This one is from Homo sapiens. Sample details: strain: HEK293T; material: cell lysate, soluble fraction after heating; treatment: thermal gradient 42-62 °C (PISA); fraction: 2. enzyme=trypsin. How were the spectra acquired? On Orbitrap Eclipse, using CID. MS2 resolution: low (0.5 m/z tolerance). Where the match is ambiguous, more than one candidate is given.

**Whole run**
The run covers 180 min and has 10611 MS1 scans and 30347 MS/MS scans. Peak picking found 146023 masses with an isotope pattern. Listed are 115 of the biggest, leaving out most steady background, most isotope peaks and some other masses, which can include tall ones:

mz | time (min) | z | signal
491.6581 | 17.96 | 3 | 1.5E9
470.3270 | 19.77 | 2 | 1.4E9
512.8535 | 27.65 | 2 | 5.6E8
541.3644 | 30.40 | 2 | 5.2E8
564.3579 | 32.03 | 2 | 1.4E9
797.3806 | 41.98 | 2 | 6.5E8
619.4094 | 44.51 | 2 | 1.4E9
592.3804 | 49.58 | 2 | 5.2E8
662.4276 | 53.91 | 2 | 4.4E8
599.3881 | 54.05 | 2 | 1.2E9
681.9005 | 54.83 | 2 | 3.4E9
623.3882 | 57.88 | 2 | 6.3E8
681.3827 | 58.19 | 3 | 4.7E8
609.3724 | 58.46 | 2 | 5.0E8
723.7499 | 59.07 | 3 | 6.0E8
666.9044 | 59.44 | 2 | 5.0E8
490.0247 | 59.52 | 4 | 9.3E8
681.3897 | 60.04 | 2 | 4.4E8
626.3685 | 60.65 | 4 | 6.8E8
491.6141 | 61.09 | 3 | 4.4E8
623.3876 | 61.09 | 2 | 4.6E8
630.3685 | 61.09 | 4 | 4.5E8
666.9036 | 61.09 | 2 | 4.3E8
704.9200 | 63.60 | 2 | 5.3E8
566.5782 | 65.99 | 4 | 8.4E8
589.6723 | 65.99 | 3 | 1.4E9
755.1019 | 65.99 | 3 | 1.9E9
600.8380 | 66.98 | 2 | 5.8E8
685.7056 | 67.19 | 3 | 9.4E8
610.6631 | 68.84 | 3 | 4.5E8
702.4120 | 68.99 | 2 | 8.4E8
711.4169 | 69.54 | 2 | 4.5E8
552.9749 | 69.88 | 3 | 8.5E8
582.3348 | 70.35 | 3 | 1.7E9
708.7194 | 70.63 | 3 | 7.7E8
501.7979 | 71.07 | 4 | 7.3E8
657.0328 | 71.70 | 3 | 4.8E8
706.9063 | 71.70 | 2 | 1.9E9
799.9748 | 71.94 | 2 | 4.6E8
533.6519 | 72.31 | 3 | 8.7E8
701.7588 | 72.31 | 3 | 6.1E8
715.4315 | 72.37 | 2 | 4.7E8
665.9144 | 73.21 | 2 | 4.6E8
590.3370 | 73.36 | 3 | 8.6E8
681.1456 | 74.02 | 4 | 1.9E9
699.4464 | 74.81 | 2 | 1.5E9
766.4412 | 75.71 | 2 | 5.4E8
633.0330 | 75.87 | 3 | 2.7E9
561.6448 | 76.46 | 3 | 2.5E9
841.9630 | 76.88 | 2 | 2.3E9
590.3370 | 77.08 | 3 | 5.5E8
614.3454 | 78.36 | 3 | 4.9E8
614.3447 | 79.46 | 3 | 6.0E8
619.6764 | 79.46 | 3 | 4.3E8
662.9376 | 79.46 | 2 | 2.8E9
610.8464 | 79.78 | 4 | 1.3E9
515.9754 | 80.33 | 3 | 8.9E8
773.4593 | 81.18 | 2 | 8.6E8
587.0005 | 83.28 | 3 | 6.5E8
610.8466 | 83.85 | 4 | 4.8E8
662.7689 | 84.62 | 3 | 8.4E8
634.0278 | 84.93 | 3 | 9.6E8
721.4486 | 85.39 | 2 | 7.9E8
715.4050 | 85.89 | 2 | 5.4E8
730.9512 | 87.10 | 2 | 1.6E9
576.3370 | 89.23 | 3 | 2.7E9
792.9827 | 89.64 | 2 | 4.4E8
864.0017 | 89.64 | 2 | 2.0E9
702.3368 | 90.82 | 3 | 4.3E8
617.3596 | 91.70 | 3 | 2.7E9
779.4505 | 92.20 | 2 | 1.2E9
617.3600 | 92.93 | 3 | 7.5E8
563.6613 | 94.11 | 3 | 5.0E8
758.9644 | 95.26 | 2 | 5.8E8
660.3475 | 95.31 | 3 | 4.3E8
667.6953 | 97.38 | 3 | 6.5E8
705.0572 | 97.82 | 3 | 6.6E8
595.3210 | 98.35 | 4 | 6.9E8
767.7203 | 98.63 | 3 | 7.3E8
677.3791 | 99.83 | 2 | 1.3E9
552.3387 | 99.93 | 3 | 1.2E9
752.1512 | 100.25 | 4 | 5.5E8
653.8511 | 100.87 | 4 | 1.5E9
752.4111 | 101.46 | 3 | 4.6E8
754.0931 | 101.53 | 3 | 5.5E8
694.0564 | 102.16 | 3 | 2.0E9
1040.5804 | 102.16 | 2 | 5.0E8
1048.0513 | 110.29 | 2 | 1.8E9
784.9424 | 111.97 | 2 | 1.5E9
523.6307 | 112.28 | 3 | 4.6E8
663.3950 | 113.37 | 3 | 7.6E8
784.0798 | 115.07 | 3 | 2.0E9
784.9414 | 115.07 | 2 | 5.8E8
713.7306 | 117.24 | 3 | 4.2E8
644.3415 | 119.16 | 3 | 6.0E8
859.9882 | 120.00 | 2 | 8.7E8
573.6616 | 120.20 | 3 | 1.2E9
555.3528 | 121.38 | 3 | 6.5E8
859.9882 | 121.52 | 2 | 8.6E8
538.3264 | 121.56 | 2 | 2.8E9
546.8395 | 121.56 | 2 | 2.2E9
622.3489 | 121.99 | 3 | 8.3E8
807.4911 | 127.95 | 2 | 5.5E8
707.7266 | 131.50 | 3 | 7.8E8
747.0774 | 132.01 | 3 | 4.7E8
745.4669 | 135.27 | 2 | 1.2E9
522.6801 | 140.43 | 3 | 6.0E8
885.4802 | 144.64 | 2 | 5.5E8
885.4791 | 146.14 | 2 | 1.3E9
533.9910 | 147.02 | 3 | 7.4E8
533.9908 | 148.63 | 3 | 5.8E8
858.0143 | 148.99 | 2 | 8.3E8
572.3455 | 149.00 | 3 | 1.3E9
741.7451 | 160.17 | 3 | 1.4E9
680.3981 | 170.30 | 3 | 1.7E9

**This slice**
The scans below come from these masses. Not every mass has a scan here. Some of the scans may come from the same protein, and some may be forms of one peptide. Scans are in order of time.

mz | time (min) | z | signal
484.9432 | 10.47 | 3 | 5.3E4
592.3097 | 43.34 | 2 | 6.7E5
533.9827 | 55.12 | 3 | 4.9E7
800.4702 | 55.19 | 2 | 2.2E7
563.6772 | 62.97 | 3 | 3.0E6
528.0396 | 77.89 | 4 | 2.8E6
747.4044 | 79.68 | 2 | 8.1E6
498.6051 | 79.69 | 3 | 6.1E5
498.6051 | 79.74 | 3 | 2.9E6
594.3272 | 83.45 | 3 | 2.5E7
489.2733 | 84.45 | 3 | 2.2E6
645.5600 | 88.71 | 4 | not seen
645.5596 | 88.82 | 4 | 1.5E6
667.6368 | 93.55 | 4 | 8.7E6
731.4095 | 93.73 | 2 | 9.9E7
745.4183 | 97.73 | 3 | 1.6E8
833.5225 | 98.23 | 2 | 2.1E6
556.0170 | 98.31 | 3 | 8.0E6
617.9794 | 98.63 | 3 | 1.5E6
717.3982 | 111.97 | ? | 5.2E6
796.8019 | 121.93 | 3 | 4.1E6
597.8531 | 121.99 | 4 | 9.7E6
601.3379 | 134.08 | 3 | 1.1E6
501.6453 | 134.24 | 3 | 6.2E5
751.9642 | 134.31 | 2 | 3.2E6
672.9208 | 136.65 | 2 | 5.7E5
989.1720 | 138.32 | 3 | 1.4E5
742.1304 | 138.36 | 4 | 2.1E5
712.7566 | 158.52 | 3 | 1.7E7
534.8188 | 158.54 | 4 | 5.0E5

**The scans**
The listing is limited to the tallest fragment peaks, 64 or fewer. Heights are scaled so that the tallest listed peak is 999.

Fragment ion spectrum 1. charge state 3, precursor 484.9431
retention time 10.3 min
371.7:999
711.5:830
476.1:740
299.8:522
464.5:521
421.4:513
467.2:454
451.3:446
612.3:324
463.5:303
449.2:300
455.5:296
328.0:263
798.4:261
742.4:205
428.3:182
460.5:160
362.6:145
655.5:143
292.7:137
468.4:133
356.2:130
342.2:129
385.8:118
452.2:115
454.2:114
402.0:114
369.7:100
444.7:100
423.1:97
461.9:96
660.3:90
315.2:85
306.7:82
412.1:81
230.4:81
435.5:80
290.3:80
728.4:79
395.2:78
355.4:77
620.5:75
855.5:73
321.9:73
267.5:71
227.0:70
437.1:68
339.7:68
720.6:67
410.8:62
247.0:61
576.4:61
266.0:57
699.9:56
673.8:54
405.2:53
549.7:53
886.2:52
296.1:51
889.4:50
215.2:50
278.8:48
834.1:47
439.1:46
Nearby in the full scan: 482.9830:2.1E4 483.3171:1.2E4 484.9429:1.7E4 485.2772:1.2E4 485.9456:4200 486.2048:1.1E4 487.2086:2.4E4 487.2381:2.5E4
Peptide: VNREIVSGM[Oxidation]K[TMTpro]
Confidence: almost certain, 99%
Matched peaks: 299.8 -> y2^2, 306.7 -> b5^2, 342.2 -> a3, 356.2 -> b6^2, 371.7 -> y4^2, 421.4 -> y5^2, 428.3 -> b8^2, 451.3 -> y1, 452.2 -> y1 iso1, 612.3 -> b5, 620.5 -> y8^2, 655.5 -> y3, 711.5 -> b6, 742.4 -> y4, 798.4 -> b7, 855.5 -> b8

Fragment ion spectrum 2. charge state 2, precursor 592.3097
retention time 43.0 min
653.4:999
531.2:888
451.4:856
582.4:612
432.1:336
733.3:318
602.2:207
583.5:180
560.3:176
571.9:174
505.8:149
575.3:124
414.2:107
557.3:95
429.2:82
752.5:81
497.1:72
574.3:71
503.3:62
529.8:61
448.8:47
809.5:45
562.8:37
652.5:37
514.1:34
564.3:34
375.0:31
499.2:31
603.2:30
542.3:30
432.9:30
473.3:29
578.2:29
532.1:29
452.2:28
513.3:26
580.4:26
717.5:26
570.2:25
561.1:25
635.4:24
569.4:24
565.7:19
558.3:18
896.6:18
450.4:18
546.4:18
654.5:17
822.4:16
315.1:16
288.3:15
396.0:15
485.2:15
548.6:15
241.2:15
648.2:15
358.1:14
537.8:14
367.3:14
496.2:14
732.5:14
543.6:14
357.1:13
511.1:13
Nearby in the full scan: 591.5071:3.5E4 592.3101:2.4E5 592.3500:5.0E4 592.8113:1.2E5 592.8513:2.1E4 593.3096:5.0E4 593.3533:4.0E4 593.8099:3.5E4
Peptide: [Acetyl]-MNSGVAMK[TMTpro]
Confidence: almost certain, 99%
Matched peaks: 375.0 -> b3, 414.2 -> b4-H2O, 432.1 -> b4, 448.8 -> y6^2, 451.4 -> y1, 452.2 -> y1 iso1, 503.3 -> a5, 505.8 -> y7^2, 513.3 -> b5-H2O, 514.1 -> b5-NH3, 531.2 -> b5, 532.1 -> b5 iso1, 564.3 -> y2-H2O, 574.3 -> a6, 582.4 -> y2, 602.2 -> b6, 603.2 -> b6 iso1, 635.4 -> y3-H2O, 653.4 -> y3, 654.5 -> y3 iso1, 733.3 -> b7, 752.5 -> y4, 809.5 -> y5

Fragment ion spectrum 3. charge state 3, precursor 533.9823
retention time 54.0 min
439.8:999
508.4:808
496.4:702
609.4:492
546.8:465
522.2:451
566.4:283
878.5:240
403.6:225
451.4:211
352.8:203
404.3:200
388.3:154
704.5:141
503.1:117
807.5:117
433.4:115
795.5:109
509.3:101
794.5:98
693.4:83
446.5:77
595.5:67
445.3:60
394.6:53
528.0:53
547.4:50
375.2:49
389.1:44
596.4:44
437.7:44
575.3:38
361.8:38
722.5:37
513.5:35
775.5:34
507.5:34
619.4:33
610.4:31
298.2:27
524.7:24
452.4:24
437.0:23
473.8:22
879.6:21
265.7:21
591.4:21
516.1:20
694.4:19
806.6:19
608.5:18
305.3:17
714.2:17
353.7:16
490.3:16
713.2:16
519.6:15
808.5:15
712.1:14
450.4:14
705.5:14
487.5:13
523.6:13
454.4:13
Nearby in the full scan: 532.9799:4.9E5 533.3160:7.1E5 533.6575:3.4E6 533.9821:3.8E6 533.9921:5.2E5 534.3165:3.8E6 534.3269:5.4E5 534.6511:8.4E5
Peptide: [TMTpro]-GAPYNALTGK[TMTpro]
Confidence: almost certain, 99%
Matched peaks: 361.8 -> y4^2, 388.3 -> y5-H2O^2, 404.3 -> b5^2, 433.4 -> b2, 439.8 -> b6^2, 451.4 -> y1, 452.4 -> y1 iso1, 496.4 -> b7^2, 508.4 -> y2, 509.3 -> y2 iso1, 546.8 -> b8^2, 566.4 -> b9-H2O^2, 591.4 -> y3-H2O, 609.4 -> y3, 610.4 -> y3 iso1, 693.4 -> b4, 694.4 -> b4 iso1, 704.5 -> y4-H2O, 705.5 -> y4-H2O iso1, 722.5 -> y4, 775.5 -> y5-H2O, 807.5 -> b5, 808.5 -> b5 iso1, 878.5 -> b6, 879.6 -> b6 iso1

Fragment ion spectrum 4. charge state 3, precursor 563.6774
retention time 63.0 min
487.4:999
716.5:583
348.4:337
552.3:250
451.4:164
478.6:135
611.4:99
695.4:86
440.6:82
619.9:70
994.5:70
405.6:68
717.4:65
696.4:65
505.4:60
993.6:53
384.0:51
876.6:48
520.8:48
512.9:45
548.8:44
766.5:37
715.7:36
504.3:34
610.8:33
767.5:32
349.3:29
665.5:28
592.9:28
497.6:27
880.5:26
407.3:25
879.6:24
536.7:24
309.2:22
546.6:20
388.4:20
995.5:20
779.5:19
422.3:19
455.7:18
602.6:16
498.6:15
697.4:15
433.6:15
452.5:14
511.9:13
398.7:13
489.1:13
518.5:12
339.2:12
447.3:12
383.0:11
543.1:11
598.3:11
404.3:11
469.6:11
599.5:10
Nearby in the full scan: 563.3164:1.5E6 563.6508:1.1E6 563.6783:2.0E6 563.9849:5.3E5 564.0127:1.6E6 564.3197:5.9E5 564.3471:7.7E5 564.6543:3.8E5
Peptide: [TMTpro]-LSPNPPNLTK[TMTpro]
Confidence: almost certain, 99%
Matched peaks: 407.3 -> b5^2, 451.4 -> y1, 452.5 -> y1 iso1, 478.6 -> y6-H2O^2, 487.4 -> y6^2, 505.4 -> b2, 512.9 -> b7^2, 552.3 -> y2, 592.9 -> y8^2, 619.9 -> b9^2, 665.5 -> y3, 716.5 -> b4, 717.4 -> b4 iso1, 876.6 -> y5

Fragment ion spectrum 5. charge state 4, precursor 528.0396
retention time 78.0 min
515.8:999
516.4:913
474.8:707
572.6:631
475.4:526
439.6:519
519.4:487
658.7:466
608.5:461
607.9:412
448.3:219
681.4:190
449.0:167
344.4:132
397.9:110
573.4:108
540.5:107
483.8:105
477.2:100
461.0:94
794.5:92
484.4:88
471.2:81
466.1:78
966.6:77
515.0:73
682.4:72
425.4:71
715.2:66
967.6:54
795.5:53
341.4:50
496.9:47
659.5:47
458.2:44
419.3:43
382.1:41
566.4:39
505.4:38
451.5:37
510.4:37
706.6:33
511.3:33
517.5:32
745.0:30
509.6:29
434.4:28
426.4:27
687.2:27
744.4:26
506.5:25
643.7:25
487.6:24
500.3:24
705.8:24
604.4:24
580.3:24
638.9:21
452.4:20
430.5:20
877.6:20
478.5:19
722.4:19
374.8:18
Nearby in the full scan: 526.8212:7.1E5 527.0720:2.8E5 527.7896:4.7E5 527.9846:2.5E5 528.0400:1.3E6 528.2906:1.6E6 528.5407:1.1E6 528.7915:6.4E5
Peptide: [TMTpro]-NFDLTAIPC[Carbamidomethyl]ANHK[TMTpro]
Confidence: almost certain, 99%
Matched peaks: 344.4 -> y6^3, 397.9 -> b4^2, 419.3 -> b1, 439.6 -> y9^3, 448.3 -> b5^2, 474.8 -> b6-H2O^2, 477.2 -> y10^3, 483.8 -> b6^2, 515.8 -> y6^2, 540.5 -> b7^2, 566.4 -> b2, 572.6 -> y7^2, 607.9 -> y8^2, 658.7 -> y9^2, 681.4 -> b3, 682.4 -> b3 iso1, 794.5 -> b4, 795.5 -> b4 iso1, 966.6 -> b6, 967.6 -> b6 iso1

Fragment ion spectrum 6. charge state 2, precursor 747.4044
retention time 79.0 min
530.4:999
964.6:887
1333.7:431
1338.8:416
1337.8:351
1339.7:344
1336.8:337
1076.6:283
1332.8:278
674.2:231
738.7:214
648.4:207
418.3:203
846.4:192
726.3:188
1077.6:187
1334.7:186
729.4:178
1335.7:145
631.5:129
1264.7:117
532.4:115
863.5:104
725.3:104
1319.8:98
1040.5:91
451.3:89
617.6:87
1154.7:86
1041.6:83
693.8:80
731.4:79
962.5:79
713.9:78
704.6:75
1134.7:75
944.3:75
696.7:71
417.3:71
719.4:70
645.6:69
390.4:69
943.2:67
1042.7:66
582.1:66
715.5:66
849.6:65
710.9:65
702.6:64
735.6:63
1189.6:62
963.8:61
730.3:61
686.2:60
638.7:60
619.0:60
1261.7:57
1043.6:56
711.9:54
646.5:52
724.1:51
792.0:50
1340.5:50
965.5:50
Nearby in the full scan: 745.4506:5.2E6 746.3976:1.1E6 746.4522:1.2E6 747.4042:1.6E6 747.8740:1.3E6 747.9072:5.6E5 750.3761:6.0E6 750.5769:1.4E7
Peptide: [TMTpro]-LNVW[Dioxidation]DIGGQR
Confidence: highly likely, 90%
Matched peaks: 390.4 -> a1, 417.3 -> y4, 418.3 -> b1, 530.4 -> y5, 532.4 -> b2, 631.5 -> b3, 738.7 -> parent-H2O^2, 846.4 -> y7-NH3, 849.6 -> b4, 863.5 -> y7, 962.5 -> y8, 964.6 -> b5, 965.5 -> b5 iso1, 1076.6 -> y9, 1134.7 -> b7, 1319.8 -> b9

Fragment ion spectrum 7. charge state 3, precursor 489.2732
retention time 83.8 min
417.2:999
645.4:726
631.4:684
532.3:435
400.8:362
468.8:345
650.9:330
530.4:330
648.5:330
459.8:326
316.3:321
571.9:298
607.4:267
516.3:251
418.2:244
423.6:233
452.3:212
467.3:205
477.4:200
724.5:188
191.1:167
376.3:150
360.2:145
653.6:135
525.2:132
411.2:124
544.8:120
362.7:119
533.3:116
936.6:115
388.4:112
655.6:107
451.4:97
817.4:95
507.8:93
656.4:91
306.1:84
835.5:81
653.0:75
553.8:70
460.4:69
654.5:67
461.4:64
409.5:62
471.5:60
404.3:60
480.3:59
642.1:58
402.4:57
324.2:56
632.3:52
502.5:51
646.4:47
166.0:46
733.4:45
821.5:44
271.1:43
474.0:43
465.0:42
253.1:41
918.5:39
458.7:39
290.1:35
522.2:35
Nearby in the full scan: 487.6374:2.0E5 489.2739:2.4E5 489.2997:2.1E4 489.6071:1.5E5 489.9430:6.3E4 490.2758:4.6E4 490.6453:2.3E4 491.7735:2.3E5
Against scan 6, the neutral mass is about 28.00 Da lighter. The peaks in common include scan 6's b2, b3, y4 and y5. Moved by the same mass: scan 6's b4 to 821.5, b5 to 936.6, y7 to 835.5.
Peptide: [TMTpro]-LNVW[Trp->Kynurenin]DIGGQR
Confidence: highly likely, 90%
Matched peaks: 316.3 -> b3^2, 360.2 -> y3, 417.2 -> y4, 458.7 -> y8-H2O^2, 459.8 -> b5-H2O^2, 468.8 -> b5^2, 525.2 -> b6^2 or y9^2, 530.4 -> y5, 532.3 -> b2, 533.3 -> b2 iso1, 544.8 -> b7-H2O^2, 553.8 -> b7^2, 631.4 -> b3, 632.3 -> b3 iso1, 645.4 -> y6, 817.4 -> y7-H2O, 821.5 -> b4, 835.5 -> y7, 918.5 -> b5-H2O, 936.6 -> b5

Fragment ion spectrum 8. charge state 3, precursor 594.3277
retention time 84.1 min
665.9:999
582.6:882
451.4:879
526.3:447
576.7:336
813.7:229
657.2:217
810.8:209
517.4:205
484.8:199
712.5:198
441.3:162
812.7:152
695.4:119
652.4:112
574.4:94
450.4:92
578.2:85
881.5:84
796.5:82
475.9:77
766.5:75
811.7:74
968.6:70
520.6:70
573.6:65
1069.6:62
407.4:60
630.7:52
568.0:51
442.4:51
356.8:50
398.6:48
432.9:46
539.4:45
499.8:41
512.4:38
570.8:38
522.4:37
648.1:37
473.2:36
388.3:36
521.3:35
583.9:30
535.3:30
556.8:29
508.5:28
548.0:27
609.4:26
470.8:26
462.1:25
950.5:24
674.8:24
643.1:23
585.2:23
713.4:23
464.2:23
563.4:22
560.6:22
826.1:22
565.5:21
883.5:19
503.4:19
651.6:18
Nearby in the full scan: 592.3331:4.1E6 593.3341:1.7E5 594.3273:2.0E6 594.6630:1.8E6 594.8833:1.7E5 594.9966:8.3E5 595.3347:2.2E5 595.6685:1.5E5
Peptide: [TMTpro]-SFLNDSTNFK[TMTpro]
Confidence: almost certain, 99%
Matched peaks: 441.3 -> b5^2, 451.4 -> y1, 484.8 -> b6^2, 521.3 -> b2-H2O, 526.3 -> b7-H2O^2, 535.3 -> b7^2, 539.4 -> b2, 565.5 -> y7^2, 652.4 -> b3, 657.2 -> b9-H2O^2, 665.9 -> b9^2, 695.4 -> y9^2 or y3-NH3, 712.5 -> y3, 713.4 -> y3 iso1, 766.5 -> b4, 796.5 -> y4-NH3, 813.7 -> y4, 881.5 -> b5, 950.5 -> b6-H2O, 968.6 -> b6, 1069.6 -> b7

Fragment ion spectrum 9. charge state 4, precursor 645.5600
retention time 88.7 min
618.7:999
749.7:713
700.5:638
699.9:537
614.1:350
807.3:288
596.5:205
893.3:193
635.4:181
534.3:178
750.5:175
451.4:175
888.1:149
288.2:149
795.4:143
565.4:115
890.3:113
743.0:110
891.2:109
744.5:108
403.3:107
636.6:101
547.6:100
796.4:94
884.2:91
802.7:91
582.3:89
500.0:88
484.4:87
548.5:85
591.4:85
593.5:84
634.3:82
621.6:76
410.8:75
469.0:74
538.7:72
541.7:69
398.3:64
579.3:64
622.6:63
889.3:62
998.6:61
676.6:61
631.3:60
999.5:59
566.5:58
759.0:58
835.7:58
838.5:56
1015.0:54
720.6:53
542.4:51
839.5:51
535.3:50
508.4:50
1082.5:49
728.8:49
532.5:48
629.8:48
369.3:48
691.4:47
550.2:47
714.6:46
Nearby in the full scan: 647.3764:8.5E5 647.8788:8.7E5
Peptide: [TMTpro]-C[Carbamidomethyl]SVIRDSLYVDGDC[Carbamidomethyl]TMDIR
Confidence: almost certain, 99%
Matched peaks: 288.2 -> y2, 398.3 -> y6^2, 403.3 -> y3, 484.4 -> y8^2, 534.3 -> y4, 535.3 -> y4 iso1, 541.7 -> y9^2, 582.3 -> y10-H2O^2, 591.4 -> y10^2, 618.7 -> b8^2, 635.4 -> y5, 636.6 -> y5 iso1, 699.9 -> b9^2, 749.7 -> b10^2, 795.4 -> y6, 796.4 -> y6 iso1, 807.3 -> b11^2, 835.7 -> b12^2, 884.2 -> b13-H2O^2, 893.3 -> b13^2 or y7-NH3, 1082.5 -> y9

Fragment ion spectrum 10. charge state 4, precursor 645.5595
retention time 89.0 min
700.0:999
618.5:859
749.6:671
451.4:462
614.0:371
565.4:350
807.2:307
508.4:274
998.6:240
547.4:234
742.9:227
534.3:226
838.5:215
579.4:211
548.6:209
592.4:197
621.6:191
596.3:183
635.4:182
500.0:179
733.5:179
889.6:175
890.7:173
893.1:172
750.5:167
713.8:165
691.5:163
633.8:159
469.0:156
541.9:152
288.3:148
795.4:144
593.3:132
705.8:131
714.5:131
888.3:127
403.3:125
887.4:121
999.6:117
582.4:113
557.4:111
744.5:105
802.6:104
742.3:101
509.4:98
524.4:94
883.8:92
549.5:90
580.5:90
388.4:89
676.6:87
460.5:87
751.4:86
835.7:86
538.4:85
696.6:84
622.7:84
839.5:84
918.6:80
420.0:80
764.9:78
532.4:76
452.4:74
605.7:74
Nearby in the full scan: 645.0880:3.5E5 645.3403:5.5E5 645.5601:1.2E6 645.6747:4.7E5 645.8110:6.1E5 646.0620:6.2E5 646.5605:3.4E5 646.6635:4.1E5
Same precursor as scan 9 and at about the same time. Shared peaks include that scan's b11^2, b12^2, y2, y3, y4, y5, y6 and y9^2.
Peptide: [TMTpro]-C[Carbamidomethyl]SVIRDSLYVDGDC[Carbamidomethyl]TMDIR
Confidence: almost certain, 99%
Matched peaks: 288.3 -> y2, 403.3 -> y3, 534.3 -> y4, 541.9 -> y9^2, 618.5 -> b8^2, 635.4 -> y5, 700.0 -> b9^2, 749.6 -> b10^2, 795.4 -> y6, 807.2 -> b11^2, 835.7 -> b12^2, 893.1 -> b13^2

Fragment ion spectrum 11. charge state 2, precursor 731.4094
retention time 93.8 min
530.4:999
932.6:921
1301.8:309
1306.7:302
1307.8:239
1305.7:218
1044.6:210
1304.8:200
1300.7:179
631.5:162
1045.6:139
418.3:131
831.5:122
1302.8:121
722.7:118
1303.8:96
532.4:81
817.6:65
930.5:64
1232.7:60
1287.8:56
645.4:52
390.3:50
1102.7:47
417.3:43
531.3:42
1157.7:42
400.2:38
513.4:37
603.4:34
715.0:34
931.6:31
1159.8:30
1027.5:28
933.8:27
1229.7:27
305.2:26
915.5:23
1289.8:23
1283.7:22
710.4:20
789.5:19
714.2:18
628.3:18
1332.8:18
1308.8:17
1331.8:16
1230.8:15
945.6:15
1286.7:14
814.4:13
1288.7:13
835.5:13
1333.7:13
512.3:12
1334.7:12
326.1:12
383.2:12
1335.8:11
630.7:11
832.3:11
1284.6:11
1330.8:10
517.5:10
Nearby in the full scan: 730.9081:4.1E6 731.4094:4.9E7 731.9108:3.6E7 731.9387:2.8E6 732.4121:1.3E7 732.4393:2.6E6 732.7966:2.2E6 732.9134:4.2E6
Compared with scan 7, this peptide measures about 3.99 Da lighter. Recurring here: that scan's b2, b3, y4, y5 and y6. Shifted by that mass: scan 7's b4 to 817.6, b5 to 932.6, y7 to 831.5.
Peptide: [TMTpro]-LNVWDIGGQR
Confidence: almost certain, 99%
Matched peaks: 390.3 -> a1, 400.2 -> y4-NH3, 417.3 -> y4, 418.3 -> b1, 513.4 -> y5-NH3, 530.4 -> y5, 531.3 -> y5 iso1, 532.4 -> b2, 603.4 -> a3, 631.5 -> b3, 645.4 -> y6, 722.7 -> parent-H2O^2, 817.6 -> b4, 831.5 -> y7, 832.3 -> y7 iso1, 915.5 -> b5-NH3, 930.5 -> y8, 931.6 -> y8 iso1, 932.6 -> b5, 933.8 -> b5 iso1, 1044.6 -> y9, 1102.7 -> b7, 1159.8 -> b8, 1287.8 -> b9, 1288.7 -> b9 iso1

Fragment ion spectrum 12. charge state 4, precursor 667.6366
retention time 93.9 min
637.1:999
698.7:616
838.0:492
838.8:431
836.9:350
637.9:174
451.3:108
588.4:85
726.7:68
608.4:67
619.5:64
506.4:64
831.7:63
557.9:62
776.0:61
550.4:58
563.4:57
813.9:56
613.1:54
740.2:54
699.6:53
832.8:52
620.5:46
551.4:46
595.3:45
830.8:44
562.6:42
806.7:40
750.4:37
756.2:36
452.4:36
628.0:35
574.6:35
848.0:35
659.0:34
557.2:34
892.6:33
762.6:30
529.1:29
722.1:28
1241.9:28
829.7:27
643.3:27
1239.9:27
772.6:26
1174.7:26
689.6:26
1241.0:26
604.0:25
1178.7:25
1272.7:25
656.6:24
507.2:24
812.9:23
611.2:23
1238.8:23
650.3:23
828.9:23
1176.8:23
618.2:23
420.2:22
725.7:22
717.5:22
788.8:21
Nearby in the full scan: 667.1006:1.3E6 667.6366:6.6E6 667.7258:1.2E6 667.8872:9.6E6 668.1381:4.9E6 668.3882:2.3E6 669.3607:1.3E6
Peptide: [TMTpro]-DREGFFTN[Deamidated]GLTLGAK[TMTpro]K[TMTpro]
Confidence: almost certain, 98%
Matched peaks: 420.2 -> b1, 451.3 -> y1, 452.4 -> y1 iso1, 637.1 -> b8^2, 698.7 -> y8^2, 1272.7 -> b8

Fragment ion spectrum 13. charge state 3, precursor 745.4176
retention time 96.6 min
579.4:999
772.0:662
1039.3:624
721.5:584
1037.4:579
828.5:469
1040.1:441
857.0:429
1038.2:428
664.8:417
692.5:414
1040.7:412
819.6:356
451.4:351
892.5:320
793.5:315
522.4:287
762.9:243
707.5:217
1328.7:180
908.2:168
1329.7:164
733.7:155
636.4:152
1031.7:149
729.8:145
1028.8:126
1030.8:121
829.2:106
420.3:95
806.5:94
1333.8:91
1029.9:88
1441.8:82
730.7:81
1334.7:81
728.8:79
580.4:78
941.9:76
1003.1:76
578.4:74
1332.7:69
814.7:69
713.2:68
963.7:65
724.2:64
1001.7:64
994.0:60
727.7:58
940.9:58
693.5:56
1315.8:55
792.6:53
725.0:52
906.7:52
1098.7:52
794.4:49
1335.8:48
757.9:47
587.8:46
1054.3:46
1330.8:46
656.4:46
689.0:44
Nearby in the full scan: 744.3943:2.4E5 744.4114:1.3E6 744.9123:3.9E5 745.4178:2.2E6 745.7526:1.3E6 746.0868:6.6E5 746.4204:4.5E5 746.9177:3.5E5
Peptide: [TMTpro]-DREGFFTNGLTLGAK[TMTpro]
Confidence: almost certain, 99%
Matched peaks: 420.3 -> b1, 451.4 -> y1, 522.4 -> y2, 579.4 -> y3, 580.4 -> y3 iso1, 636.4 -> b8^2, 664.8 -> b9^2, 692.5 -> y4, 693.5 -> y4 iso1, 721.5 -> b10^2, 762.9 -> b11-H2O^2, 772.0 -> b11^2, 793.5 -> y5, 794.4 -> y5 iso1, 819.6 -> b12-H2O^2, 828.5 -> b12^2, 857.0 -> b13^2, 892.5 -> b14^2, 906.7 -> y6, 908.2 -> y14^2, 963.7 -> y7, 1328.7 -> b9, 1329.7 -> b9 iso1, 1441.8 -> b10

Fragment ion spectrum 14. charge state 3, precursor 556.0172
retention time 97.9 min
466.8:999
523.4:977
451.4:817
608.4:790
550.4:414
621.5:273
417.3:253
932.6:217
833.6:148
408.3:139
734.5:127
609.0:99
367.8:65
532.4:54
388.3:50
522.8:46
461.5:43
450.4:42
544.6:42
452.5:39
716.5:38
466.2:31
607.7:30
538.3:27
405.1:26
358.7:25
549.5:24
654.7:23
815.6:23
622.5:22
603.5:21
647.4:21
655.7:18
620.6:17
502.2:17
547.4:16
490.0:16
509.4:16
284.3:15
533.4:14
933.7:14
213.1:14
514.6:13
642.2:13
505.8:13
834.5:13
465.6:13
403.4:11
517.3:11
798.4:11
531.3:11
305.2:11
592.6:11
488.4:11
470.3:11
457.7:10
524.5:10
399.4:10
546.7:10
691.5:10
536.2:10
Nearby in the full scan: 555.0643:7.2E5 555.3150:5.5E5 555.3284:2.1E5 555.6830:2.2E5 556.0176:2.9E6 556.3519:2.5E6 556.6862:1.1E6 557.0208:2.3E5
Peptide: [TMTpro]-DLNSVVIAVK[TMTpro]
Confidence: almost certain, 99%
Matched peaks: 408.3 -> b5-H2O^2 or y5-H2O^2, 417.3 -> y5^2 or b5^2, 451.4 -> y1, 452.5 -> y1 iso1, 466.8 -> b6^2 or y6^2, 523.4 -> b7^2, 532.4 -> y2-H2O, 550.4 -> y2, 603.5 -> y3-H2O, 608.4 -> b9^2, 621.5 -> y3, 622.5 -> y3 iso1, 647.4 -> b3, 734.5 -> y4, 833.6 -> y5 or b5, 932.6 -> b6 or y6

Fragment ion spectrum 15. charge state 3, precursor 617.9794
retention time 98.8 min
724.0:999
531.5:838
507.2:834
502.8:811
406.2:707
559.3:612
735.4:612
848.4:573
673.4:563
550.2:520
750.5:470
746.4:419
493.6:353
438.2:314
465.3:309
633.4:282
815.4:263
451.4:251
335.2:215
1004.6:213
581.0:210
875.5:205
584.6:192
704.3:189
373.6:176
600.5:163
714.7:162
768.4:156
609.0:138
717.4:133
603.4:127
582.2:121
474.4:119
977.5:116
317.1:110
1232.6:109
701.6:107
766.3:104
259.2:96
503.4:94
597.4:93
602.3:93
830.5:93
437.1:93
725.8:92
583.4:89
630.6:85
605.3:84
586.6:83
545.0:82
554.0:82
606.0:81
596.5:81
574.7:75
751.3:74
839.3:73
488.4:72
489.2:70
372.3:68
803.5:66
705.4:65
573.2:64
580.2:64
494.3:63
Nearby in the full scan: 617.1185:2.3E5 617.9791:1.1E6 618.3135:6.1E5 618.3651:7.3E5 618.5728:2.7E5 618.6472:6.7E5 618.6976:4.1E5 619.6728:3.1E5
Peptide: [TMTpro]-C[Carbamidomethyl]PALEELDLTAC[Carbamidomethyl]R
Confidence: almost certain, 99%
Matched peaks: 317.1 -> y2-H2O, 335.2 -> y2, 406.2 -> y3, 438.2 -> b5^2, 465.3 -> b1, 502.8 -> b6^2, 507.2 -> y4, 554.0 -> y9^2, 559.3 -> b7^2, 602.3 -> y5-H2O, 605.3 -> a3, 633.4 -> b3, 673.4 -> b9^2, 717.4 -> y6-H2O, 724.0 -> b10^2, 735.4 -> y6, 746.4 -> b4, 750.5 -> b11-H2O^2, 830.5 -> b12-H2O^2 or y7-H2O, 839.3 -> b12^2, 848.4 -> y7, 875.5 -> b5, 977.5 -> y8, 1004.6 -> b6, 1232.6 -> b8

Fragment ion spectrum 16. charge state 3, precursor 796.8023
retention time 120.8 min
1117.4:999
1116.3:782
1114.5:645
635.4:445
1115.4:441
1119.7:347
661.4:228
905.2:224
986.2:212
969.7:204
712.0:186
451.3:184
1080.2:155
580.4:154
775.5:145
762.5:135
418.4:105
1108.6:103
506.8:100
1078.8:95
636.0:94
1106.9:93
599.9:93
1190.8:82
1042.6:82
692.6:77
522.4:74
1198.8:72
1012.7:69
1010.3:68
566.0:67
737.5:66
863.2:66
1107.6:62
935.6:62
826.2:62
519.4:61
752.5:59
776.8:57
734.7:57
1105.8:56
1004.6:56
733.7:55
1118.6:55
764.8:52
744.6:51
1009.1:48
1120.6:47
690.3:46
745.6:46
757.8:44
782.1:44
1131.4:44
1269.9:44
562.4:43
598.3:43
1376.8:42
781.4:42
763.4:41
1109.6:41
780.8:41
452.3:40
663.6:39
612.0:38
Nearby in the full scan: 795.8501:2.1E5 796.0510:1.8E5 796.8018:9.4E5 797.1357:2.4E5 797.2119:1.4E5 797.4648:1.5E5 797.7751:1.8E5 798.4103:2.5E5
Peptide: [TMTpro]-LTGSVLEDAWK[TMTpro]EK[TMTpro]
Confidence: almost certain, 99%
Matched peaks: 418.4 -> b1, 451.3 -> y1, 452.3 -> y1 iso1, 506.8 -> y3^2, 519.4 -> b2, 562.4 -> y2-H2O, 580.4 -> y2, 599.9 -> y4^2, 635.4 -> y5^2, 663.6 -> b4, 762.5 -> b5, 763.4 -> b5 iso1, 905.2 -> b11^2, 935.6 -> y11^2, 969.7 -> b12^2, 986.2 -> y12^2, 1004.6 -> b7, 1012.7 -> y3, 1119.7 -> b8, 1120.6 -> b8 iso1, 1190.8 -> b9, 1198.8 -> y4, 1269.9 -> y5, 1376.8 -> b10

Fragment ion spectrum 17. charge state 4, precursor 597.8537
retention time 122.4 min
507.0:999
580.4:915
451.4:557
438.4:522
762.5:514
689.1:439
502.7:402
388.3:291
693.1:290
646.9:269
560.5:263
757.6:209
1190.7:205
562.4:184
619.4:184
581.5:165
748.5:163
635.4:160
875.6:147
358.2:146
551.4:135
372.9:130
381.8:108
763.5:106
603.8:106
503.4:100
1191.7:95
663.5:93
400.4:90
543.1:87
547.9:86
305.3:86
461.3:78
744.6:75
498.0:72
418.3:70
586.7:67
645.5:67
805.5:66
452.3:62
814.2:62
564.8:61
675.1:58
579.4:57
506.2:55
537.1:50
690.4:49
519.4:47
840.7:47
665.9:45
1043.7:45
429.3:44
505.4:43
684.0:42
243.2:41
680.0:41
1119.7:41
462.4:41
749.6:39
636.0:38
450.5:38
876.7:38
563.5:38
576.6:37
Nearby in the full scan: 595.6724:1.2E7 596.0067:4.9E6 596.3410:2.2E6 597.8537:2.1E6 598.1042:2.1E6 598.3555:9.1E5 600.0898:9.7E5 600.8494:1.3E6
Same neutral mass as scan 16, at another charge, but 2 min later. Recurring here: scan 16's b2, b4, b5, b8, b9, y1, y2 and y3^2.
Peptide: [TMTpro]-LTGSVLEDAWK[TMTpro]EK[TMTpro]
Confidence: almost certain, 99%
Matched peaks: 381.8 -> b5^2, 418.3 -> b1, 429.3 -> b6-H2O^2, 438.4 -> b6^2, 451.4 -> y1, 452.3 -> y1 iso1, 502.7 -> b7^2, 507.0 -> y3^2, 519.4 -> b2, 543.1 -> y8^3, 551.4 -> b8-H2O^2, 560.5 -> b8^2, 562.4 -> y2-H2O, 563.5 -> y2-H2O iso1, 576.6 -> b3, 580.4 -> y2, 581.5 -> y2 iso1, 635.4 -> y5^2 or a4, 645.5 -> b4-H2O, 663.5 -> b4, 680.0 -> b10-H2O^2, 684.0 -> y6-H2O^2, 689.1 -> b10^2, 693.1 -> y6^2, 744.6 -> b5-H2O, 748.5 -> y7-H2O^2, 757.6 -> y7^2, 762.5 -> b5, 763.5 -> b5 iso1, 814.2 -> y8^2, 875.6 -> b6, 876.7 -> b6 iso1, 1119.7 -> b8, 1190.7 -> b9, 1191.7 -> b9 iso1

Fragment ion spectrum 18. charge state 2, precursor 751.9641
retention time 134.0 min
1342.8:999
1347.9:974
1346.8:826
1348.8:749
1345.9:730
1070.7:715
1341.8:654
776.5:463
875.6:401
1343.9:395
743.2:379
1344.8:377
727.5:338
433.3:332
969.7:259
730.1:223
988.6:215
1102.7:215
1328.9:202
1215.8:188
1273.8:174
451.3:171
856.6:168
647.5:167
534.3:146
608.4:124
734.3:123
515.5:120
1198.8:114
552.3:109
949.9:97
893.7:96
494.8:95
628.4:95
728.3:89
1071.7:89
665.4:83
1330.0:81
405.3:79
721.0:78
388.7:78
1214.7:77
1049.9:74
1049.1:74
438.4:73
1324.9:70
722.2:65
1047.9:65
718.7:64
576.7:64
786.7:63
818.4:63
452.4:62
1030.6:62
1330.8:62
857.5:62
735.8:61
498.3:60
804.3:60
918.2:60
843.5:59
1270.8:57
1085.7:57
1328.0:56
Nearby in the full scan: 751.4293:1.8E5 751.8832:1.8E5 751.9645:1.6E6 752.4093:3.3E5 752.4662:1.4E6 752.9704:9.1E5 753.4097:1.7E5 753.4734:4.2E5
Peptide: [TMTpro]-QTLEVINLLR
Confidence: almost certain, 99%
Matched peaks: 405.3 -> a1, 433.3 -> b1, 498.3 -> y4-NH3, 515.5 -> y4, 534.3 -> b2, 628.4 -> y5, 647.5 -> b3, 727.5 -> y6, 743.2 -> parent-H2O^2, 776.5 -> b4, 856.6 -> y7, 875.6 -> b5, 969.7 -> y8, 988.6 -> b6, 1070.7 -> y9, 1071.7 -> y9 iso1, 1085.7 -> b7-NH3, 1102.7 -> b7, 1198.8 -> b8-NH3, 1215.8 -> b8, 1328.9 -> b9, 1330.0 -> b9 iso1

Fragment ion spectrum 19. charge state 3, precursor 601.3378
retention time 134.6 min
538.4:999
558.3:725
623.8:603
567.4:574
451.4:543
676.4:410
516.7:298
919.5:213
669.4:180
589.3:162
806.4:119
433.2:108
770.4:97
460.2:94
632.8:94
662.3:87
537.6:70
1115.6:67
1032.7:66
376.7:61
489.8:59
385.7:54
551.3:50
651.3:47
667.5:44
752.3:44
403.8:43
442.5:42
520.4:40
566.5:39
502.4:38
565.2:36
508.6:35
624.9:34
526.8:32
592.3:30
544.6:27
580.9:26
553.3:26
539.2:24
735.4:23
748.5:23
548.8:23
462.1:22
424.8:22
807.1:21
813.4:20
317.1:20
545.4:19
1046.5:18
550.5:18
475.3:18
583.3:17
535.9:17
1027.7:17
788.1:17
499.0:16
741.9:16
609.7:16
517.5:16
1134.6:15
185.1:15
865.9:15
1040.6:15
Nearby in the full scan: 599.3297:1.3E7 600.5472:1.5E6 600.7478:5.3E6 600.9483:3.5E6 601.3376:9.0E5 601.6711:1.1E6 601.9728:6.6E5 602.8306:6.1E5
Peptide: [TMTpro]-WDEALLTMSK[TMTpro]
Confidence: almost certain, 99%
Matched peaks: 385.7 -> y4^2, 433.2 -> y5-H2O^2 or y1-H2O, 442.5 -> y5^2, 451.4 -> y1, 460.2 -> b5^2, 489.8 -> y6-H2O^2, 516.7 -> b6^2, 520.4 -> y2-H2O, 538.4 -> y2, 539.2 -> y2 iso1, 558.3 -> b7-H2O^2, 567.4 -> b7^2, 589.3 -> b2-NH3, 623.8 -> b8-H2O^2, 632.8 -> b8^2, 667.5 -> b9-H2O^2, 669.4 -> y3, 676.4 -> b9^2, 735.4 -> b3, 770.4 -> y4, 806.4 -> b4, 919.5 -> b5, 1032.7 -> b6, 1115.6 -> b7-H2O

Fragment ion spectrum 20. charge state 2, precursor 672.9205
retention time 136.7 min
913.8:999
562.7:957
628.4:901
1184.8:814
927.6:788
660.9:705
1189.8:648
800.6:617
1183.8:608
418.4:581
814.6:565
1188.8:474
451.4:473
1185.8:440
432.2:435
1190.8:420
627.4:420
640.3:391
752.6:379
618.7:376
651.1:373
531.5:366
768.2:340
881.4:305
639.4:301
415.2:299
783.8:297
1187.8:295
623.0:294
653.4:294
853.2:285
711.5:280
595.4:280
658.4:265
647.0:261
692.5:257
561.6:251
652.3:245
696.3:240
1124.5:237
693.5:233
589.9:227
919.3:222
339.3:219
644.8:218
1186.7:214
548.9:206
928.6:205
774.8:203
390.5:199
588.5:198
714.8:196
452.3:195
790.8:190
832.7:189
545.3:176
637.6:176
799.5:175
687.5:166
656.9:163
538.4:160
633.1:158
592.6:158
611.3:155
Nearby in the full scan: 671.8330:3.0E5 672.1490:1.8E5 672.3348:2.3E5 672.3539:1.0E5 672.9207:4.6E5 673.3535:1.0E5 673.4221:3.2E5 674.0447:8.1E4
Peptide: [TMTpro]-LLGVLIPC[Carbamidomethyl]R
Confidence: almost certain, 99%
Matched peaks: 390.5 -> a1, 415.2 -> y3-NH3, 418.4 -> b1, 432.2 -> y3, 531.5 -> b2, 545.3 -> y4, 588.5 -> b3, 658.4 -> y5, 687.5 -> b4, 800.6 -> b5, 814.6 -> y7, 913.8 -> b6, 927.6 -> y8, 928.6 -> y8 iso1

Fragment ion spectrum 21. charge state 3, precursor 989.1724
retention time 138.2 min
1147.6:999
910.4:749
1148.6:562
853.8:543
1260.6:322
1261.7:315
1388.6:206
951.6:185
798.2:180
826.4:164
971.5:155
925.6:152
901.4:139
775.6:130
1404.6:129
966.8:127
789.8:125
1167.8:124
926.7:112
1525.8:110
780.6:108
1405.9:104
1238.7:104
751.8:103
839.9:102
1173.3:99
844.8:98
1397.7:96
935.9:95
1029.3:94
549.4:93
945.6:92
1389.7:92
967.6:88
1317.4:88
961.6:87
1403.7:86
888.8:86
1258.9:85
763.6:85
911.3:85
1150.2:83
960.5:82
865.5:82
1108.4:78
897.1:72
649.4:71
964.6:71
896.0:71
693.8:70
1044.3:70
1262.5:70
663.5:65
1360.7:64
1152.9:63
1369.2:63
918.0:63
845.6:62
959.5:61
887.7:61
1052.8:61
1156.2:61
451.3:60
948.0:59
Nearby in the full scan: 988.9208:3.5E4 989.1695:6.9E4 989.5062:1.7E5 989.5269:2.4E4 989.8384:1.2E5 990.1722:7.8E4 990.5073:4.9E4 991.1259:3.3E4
Peptide: [TMTpro]-VMQYVNGAATTHQLPVAEAMLTC[Carbamidomethyl]R
Confidence: almost certain, 99%
Matched peaks: 549.4 -> y4, 663.5 -> b3, 763.6 -> y13^2, 780.6 -> b12-H2O^2, 789.8 -> b12^2, 826.4 -> b4, 853.8 -> b13^2, 910.4 -> b14^2, 925.6 -> b5, 926.7 -> b5 iso1, 935.9 -> y17^2, 951.6 -> y8, 1108.4 -> b18^2, 1147.6 -> y10, 1148.6 -> y10 iso1, 1167.8 -> b8, 1238.7 -> b9, 1260.6 -> y11, 1261.7 -> y11 iso1, 1388.6 -> y12, 1389.7 -> y12 iso1, 1525.8 -> y13

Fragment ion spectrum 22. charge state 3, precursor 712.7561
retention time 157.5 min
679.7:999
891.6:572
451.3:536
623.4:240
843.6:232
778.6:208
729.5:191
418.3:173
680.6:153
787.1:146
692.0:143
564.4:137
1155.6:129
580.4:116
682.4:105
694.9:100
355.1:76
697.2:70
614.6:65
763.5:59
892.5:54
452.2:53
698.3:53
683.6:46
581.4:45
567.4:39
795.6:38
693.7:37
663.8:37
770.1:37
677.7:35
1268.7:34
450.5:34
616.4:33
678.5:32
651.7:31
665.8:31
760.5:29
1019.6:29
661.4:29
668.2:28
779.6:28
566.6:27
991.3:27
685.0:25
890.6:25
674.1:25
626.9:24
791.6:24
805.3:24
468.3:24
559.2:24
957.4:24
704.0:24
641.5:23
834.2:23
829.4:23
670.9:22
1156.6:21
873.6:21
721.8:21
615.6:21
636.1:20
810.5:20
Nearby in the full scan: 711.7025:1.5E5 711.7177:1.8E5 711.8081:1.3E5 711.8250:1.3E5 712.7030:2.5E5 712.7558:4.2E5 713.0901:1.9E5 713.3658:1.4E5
Peptide: [TMTpro]-LPTFGAPEQLVDLK[TMTpro]
Confidence: almost certain, 99%
Matched peaks: 418.3 -> b1, 451.3 -> y1, 452.2 -> y1 iso1, 564.4 -> y2, 616.4 -> b3, 623.4 -> y8^2 or b9^2, 679.7 -> b10^2 or y3, 729.5 -> b11^2, 760.5 -> y4-H2O, 763.5 -> b4, 778.6 -> y4, 779.6 -> y4 iso1, 787.1 -> b12^2, 843.6 -> b13^2, 891.6 -> y5, 892.5 -> y5 iso1, 1019.6 -> y6

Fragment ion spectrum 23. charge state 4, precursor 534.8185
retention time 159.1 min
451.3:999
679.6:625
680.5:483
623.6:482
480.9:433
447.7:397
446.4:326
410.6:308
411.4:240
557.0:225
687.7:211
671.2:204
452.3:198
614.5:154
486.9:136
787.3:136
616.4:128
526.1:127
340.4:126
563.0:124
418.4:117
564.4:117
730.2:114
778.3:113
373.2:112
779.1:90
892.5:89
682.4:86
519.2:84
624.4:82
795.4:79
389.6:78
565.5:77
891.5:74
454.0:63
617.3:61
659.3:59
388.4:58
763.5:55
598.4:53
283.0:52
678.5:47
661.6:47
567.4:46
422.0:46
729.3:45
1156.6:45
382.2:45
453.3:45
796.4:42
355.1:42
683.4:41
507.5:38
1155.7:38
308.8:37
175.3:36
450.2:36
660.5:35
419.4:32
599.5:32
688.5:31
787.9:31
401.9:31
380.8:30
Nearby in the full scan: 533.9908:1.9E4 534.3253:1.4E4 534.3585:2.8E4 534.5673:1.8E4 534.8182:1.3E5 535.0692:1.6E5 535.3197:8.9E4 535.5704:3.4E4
The same neutral mass as scan 22, at another charge, but 2 min later. Recurring here: that scan's b1, b3, b4, b11^2, b12^2, y1 and y2.
Peptide: [TMTpro]-LPTFGAPEQLVDLK[TMTpro]
Confidence: almost certain, 99%
Matched peaks: 340.4 -> y3^2, 418.4 -> b1, 419.4 -> b1 iso1, 446.4 -> y5^2 or b6^2, 451.3 -> y1, 452.3 -> y1 iso1, 564.4 -> y2, 598.4 -> b3-H2O, 614.5 -> b9-H2O^2 or y8-H2O^2, 616.4 -> b3, 617.3 -> b3 iso1, 623.6 -> y8^2 or b9^2, 678.5 -> y10-H2O^2, 679.6 -> y3, 687.7 -> y10^2, 729.3 -> b11^2, 763.5 -> b4, 787.3 -> b12^2

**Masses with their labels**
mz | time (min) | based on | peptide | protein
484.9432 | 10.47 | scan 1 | VNREIVSGM[Oxidation]K[TMTpro] | ARHGDIA
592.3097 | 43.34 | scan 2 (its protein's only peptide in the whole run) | [Acetyl]-MNSGVAMK[TMTpro] | MCC (rests on one peptide)
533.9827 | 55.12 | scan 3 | [TMTpro]-GAPYNALTGK[TMTpro] | NENF
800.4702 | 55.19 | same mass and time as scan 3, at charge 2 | [TMTpro]-GAPYNALTGK[TMTpro] | NENF
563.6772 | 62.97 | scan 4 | [TMTpro]-LSPNPPNLTK[TMTpro] | SMARCA4
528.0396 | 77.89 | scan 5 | [TMTpro]-NFDLTAIPC[Carbamidomethyl]ANHK[TMTpro] | ACACA
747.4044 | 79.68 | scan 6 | [TMTpro]-LNVW[Dioxidation]DIGGQR | ARL3
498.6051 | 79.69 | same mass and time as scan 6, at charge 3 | [TMTpro]-LNVW[Dioxidation]DIGGQR | ARL3
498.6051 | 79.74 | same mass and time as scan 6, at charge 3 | [TMTpro]-LNVW[Dioxidation]DIGGQR | ARL3
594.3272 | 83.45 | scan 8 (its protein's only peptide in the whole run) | [TMTpro]-SFLNDSTNFK[TMTpro] | DCUN1D4 (rests on one peptide)
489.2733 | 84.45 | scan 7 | [TMTpro]-LNVW[Trp->Kynurenin]DIGGQR | ARL3
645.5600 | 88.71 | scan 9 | [TMTpro]-C[Carbamidomethyl]SVIRDSLYVDGDC[Carbamidomethyl]TMDIR | PFN2
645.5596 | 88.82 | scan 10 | [TMTpro]-C[Carbamidomethyl]SVIRDSLYVDGDC[Carbamidomethyl]TMDIR | PFN2
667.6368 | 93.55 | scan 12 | [TMTpro]-DREGFFTN[Deamidated]GLTLGAK[TMTpro]K[TMTpro] | PFN2
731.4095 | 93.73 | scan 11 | [TMTpro]-LNVWDIGGQR | ARL3
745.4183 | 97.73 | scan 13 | [TMTpro]-DREGFFTNGLTLGAK[TMTpro] | PFN2
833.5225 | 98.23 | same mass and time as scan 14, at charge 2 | [TMTpro]-DLNSVVIAVK[TMTpro] | PACS1
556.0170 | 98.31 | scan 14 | [TMTpro]-DLNSVVIAVK[TMTpro] | PACS1
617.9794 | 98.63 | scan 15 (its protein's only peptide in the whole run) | [TMTpro]-C[Carbamidomethyl]PALEELDLTAC[Carbamidomethyl]R | FBXL15 (rests on one peptide)
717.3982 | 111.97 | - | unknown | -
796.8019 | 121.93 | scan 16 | [TMTpro]-LTGSVLEDAWK[TMTpro]EK[TMTpro] | PAIP1
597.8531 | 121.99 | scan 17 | [TMTpro]-LTGSVLEDAWK[TMTpro]EK[TMTpro] | PAIP1
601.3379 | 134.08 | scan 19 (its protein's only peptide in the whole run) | [TMTpro]-WDEALLTMSK[TMTpro] | FKBP3 (rests on one peptide)
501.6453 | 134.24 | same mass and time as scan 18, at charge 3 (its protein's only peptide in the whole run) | [TMTpro]-QTLEVINLLR | KLHL20 (rests on one peptide)
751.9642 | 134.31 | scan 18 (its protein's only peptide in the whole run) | [TMTpro]-QTLEVINLLR | KLHL20 (rests on one peptide)
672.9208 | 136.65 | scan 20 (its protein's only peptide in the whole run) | [TMTpro]-LLGVLIPC[Carbamidomethyl]R | PDP2 (rests on one peptide)
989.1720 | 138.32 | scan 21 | [TMTpro]-VMQYVNGAATTHQLPVAEAMLTC[Carbamidomethyl]R | PACS1
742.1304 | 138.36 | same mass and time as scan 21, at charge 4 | [TMTpro]-VMQYVNGAATTHQLPVAEAMLTC[Carbamidomethyl]R | PACS1
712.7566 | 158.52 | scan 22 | [TMTpro]-LPTFGAPEQLVDLK[TMTpro] | TRIM25
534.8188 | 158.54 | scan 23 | [TMTpro]-LPTFGAPEQLVDLK[TMTpro] | TRIM25

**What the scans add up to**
- Scans 9, 10, 12 and 13: 3 peptides of Profilin-2 (PFN2, P35080). These scans cover residues 55-89 of its 140 residues.
- Scans 14 and 21: 2 peptides of Phosphofurin acidic cluster sorting protein 1 (PACS1, Q6VY07). These scans cover residues 137-146 and 710-733 of its 963 residues.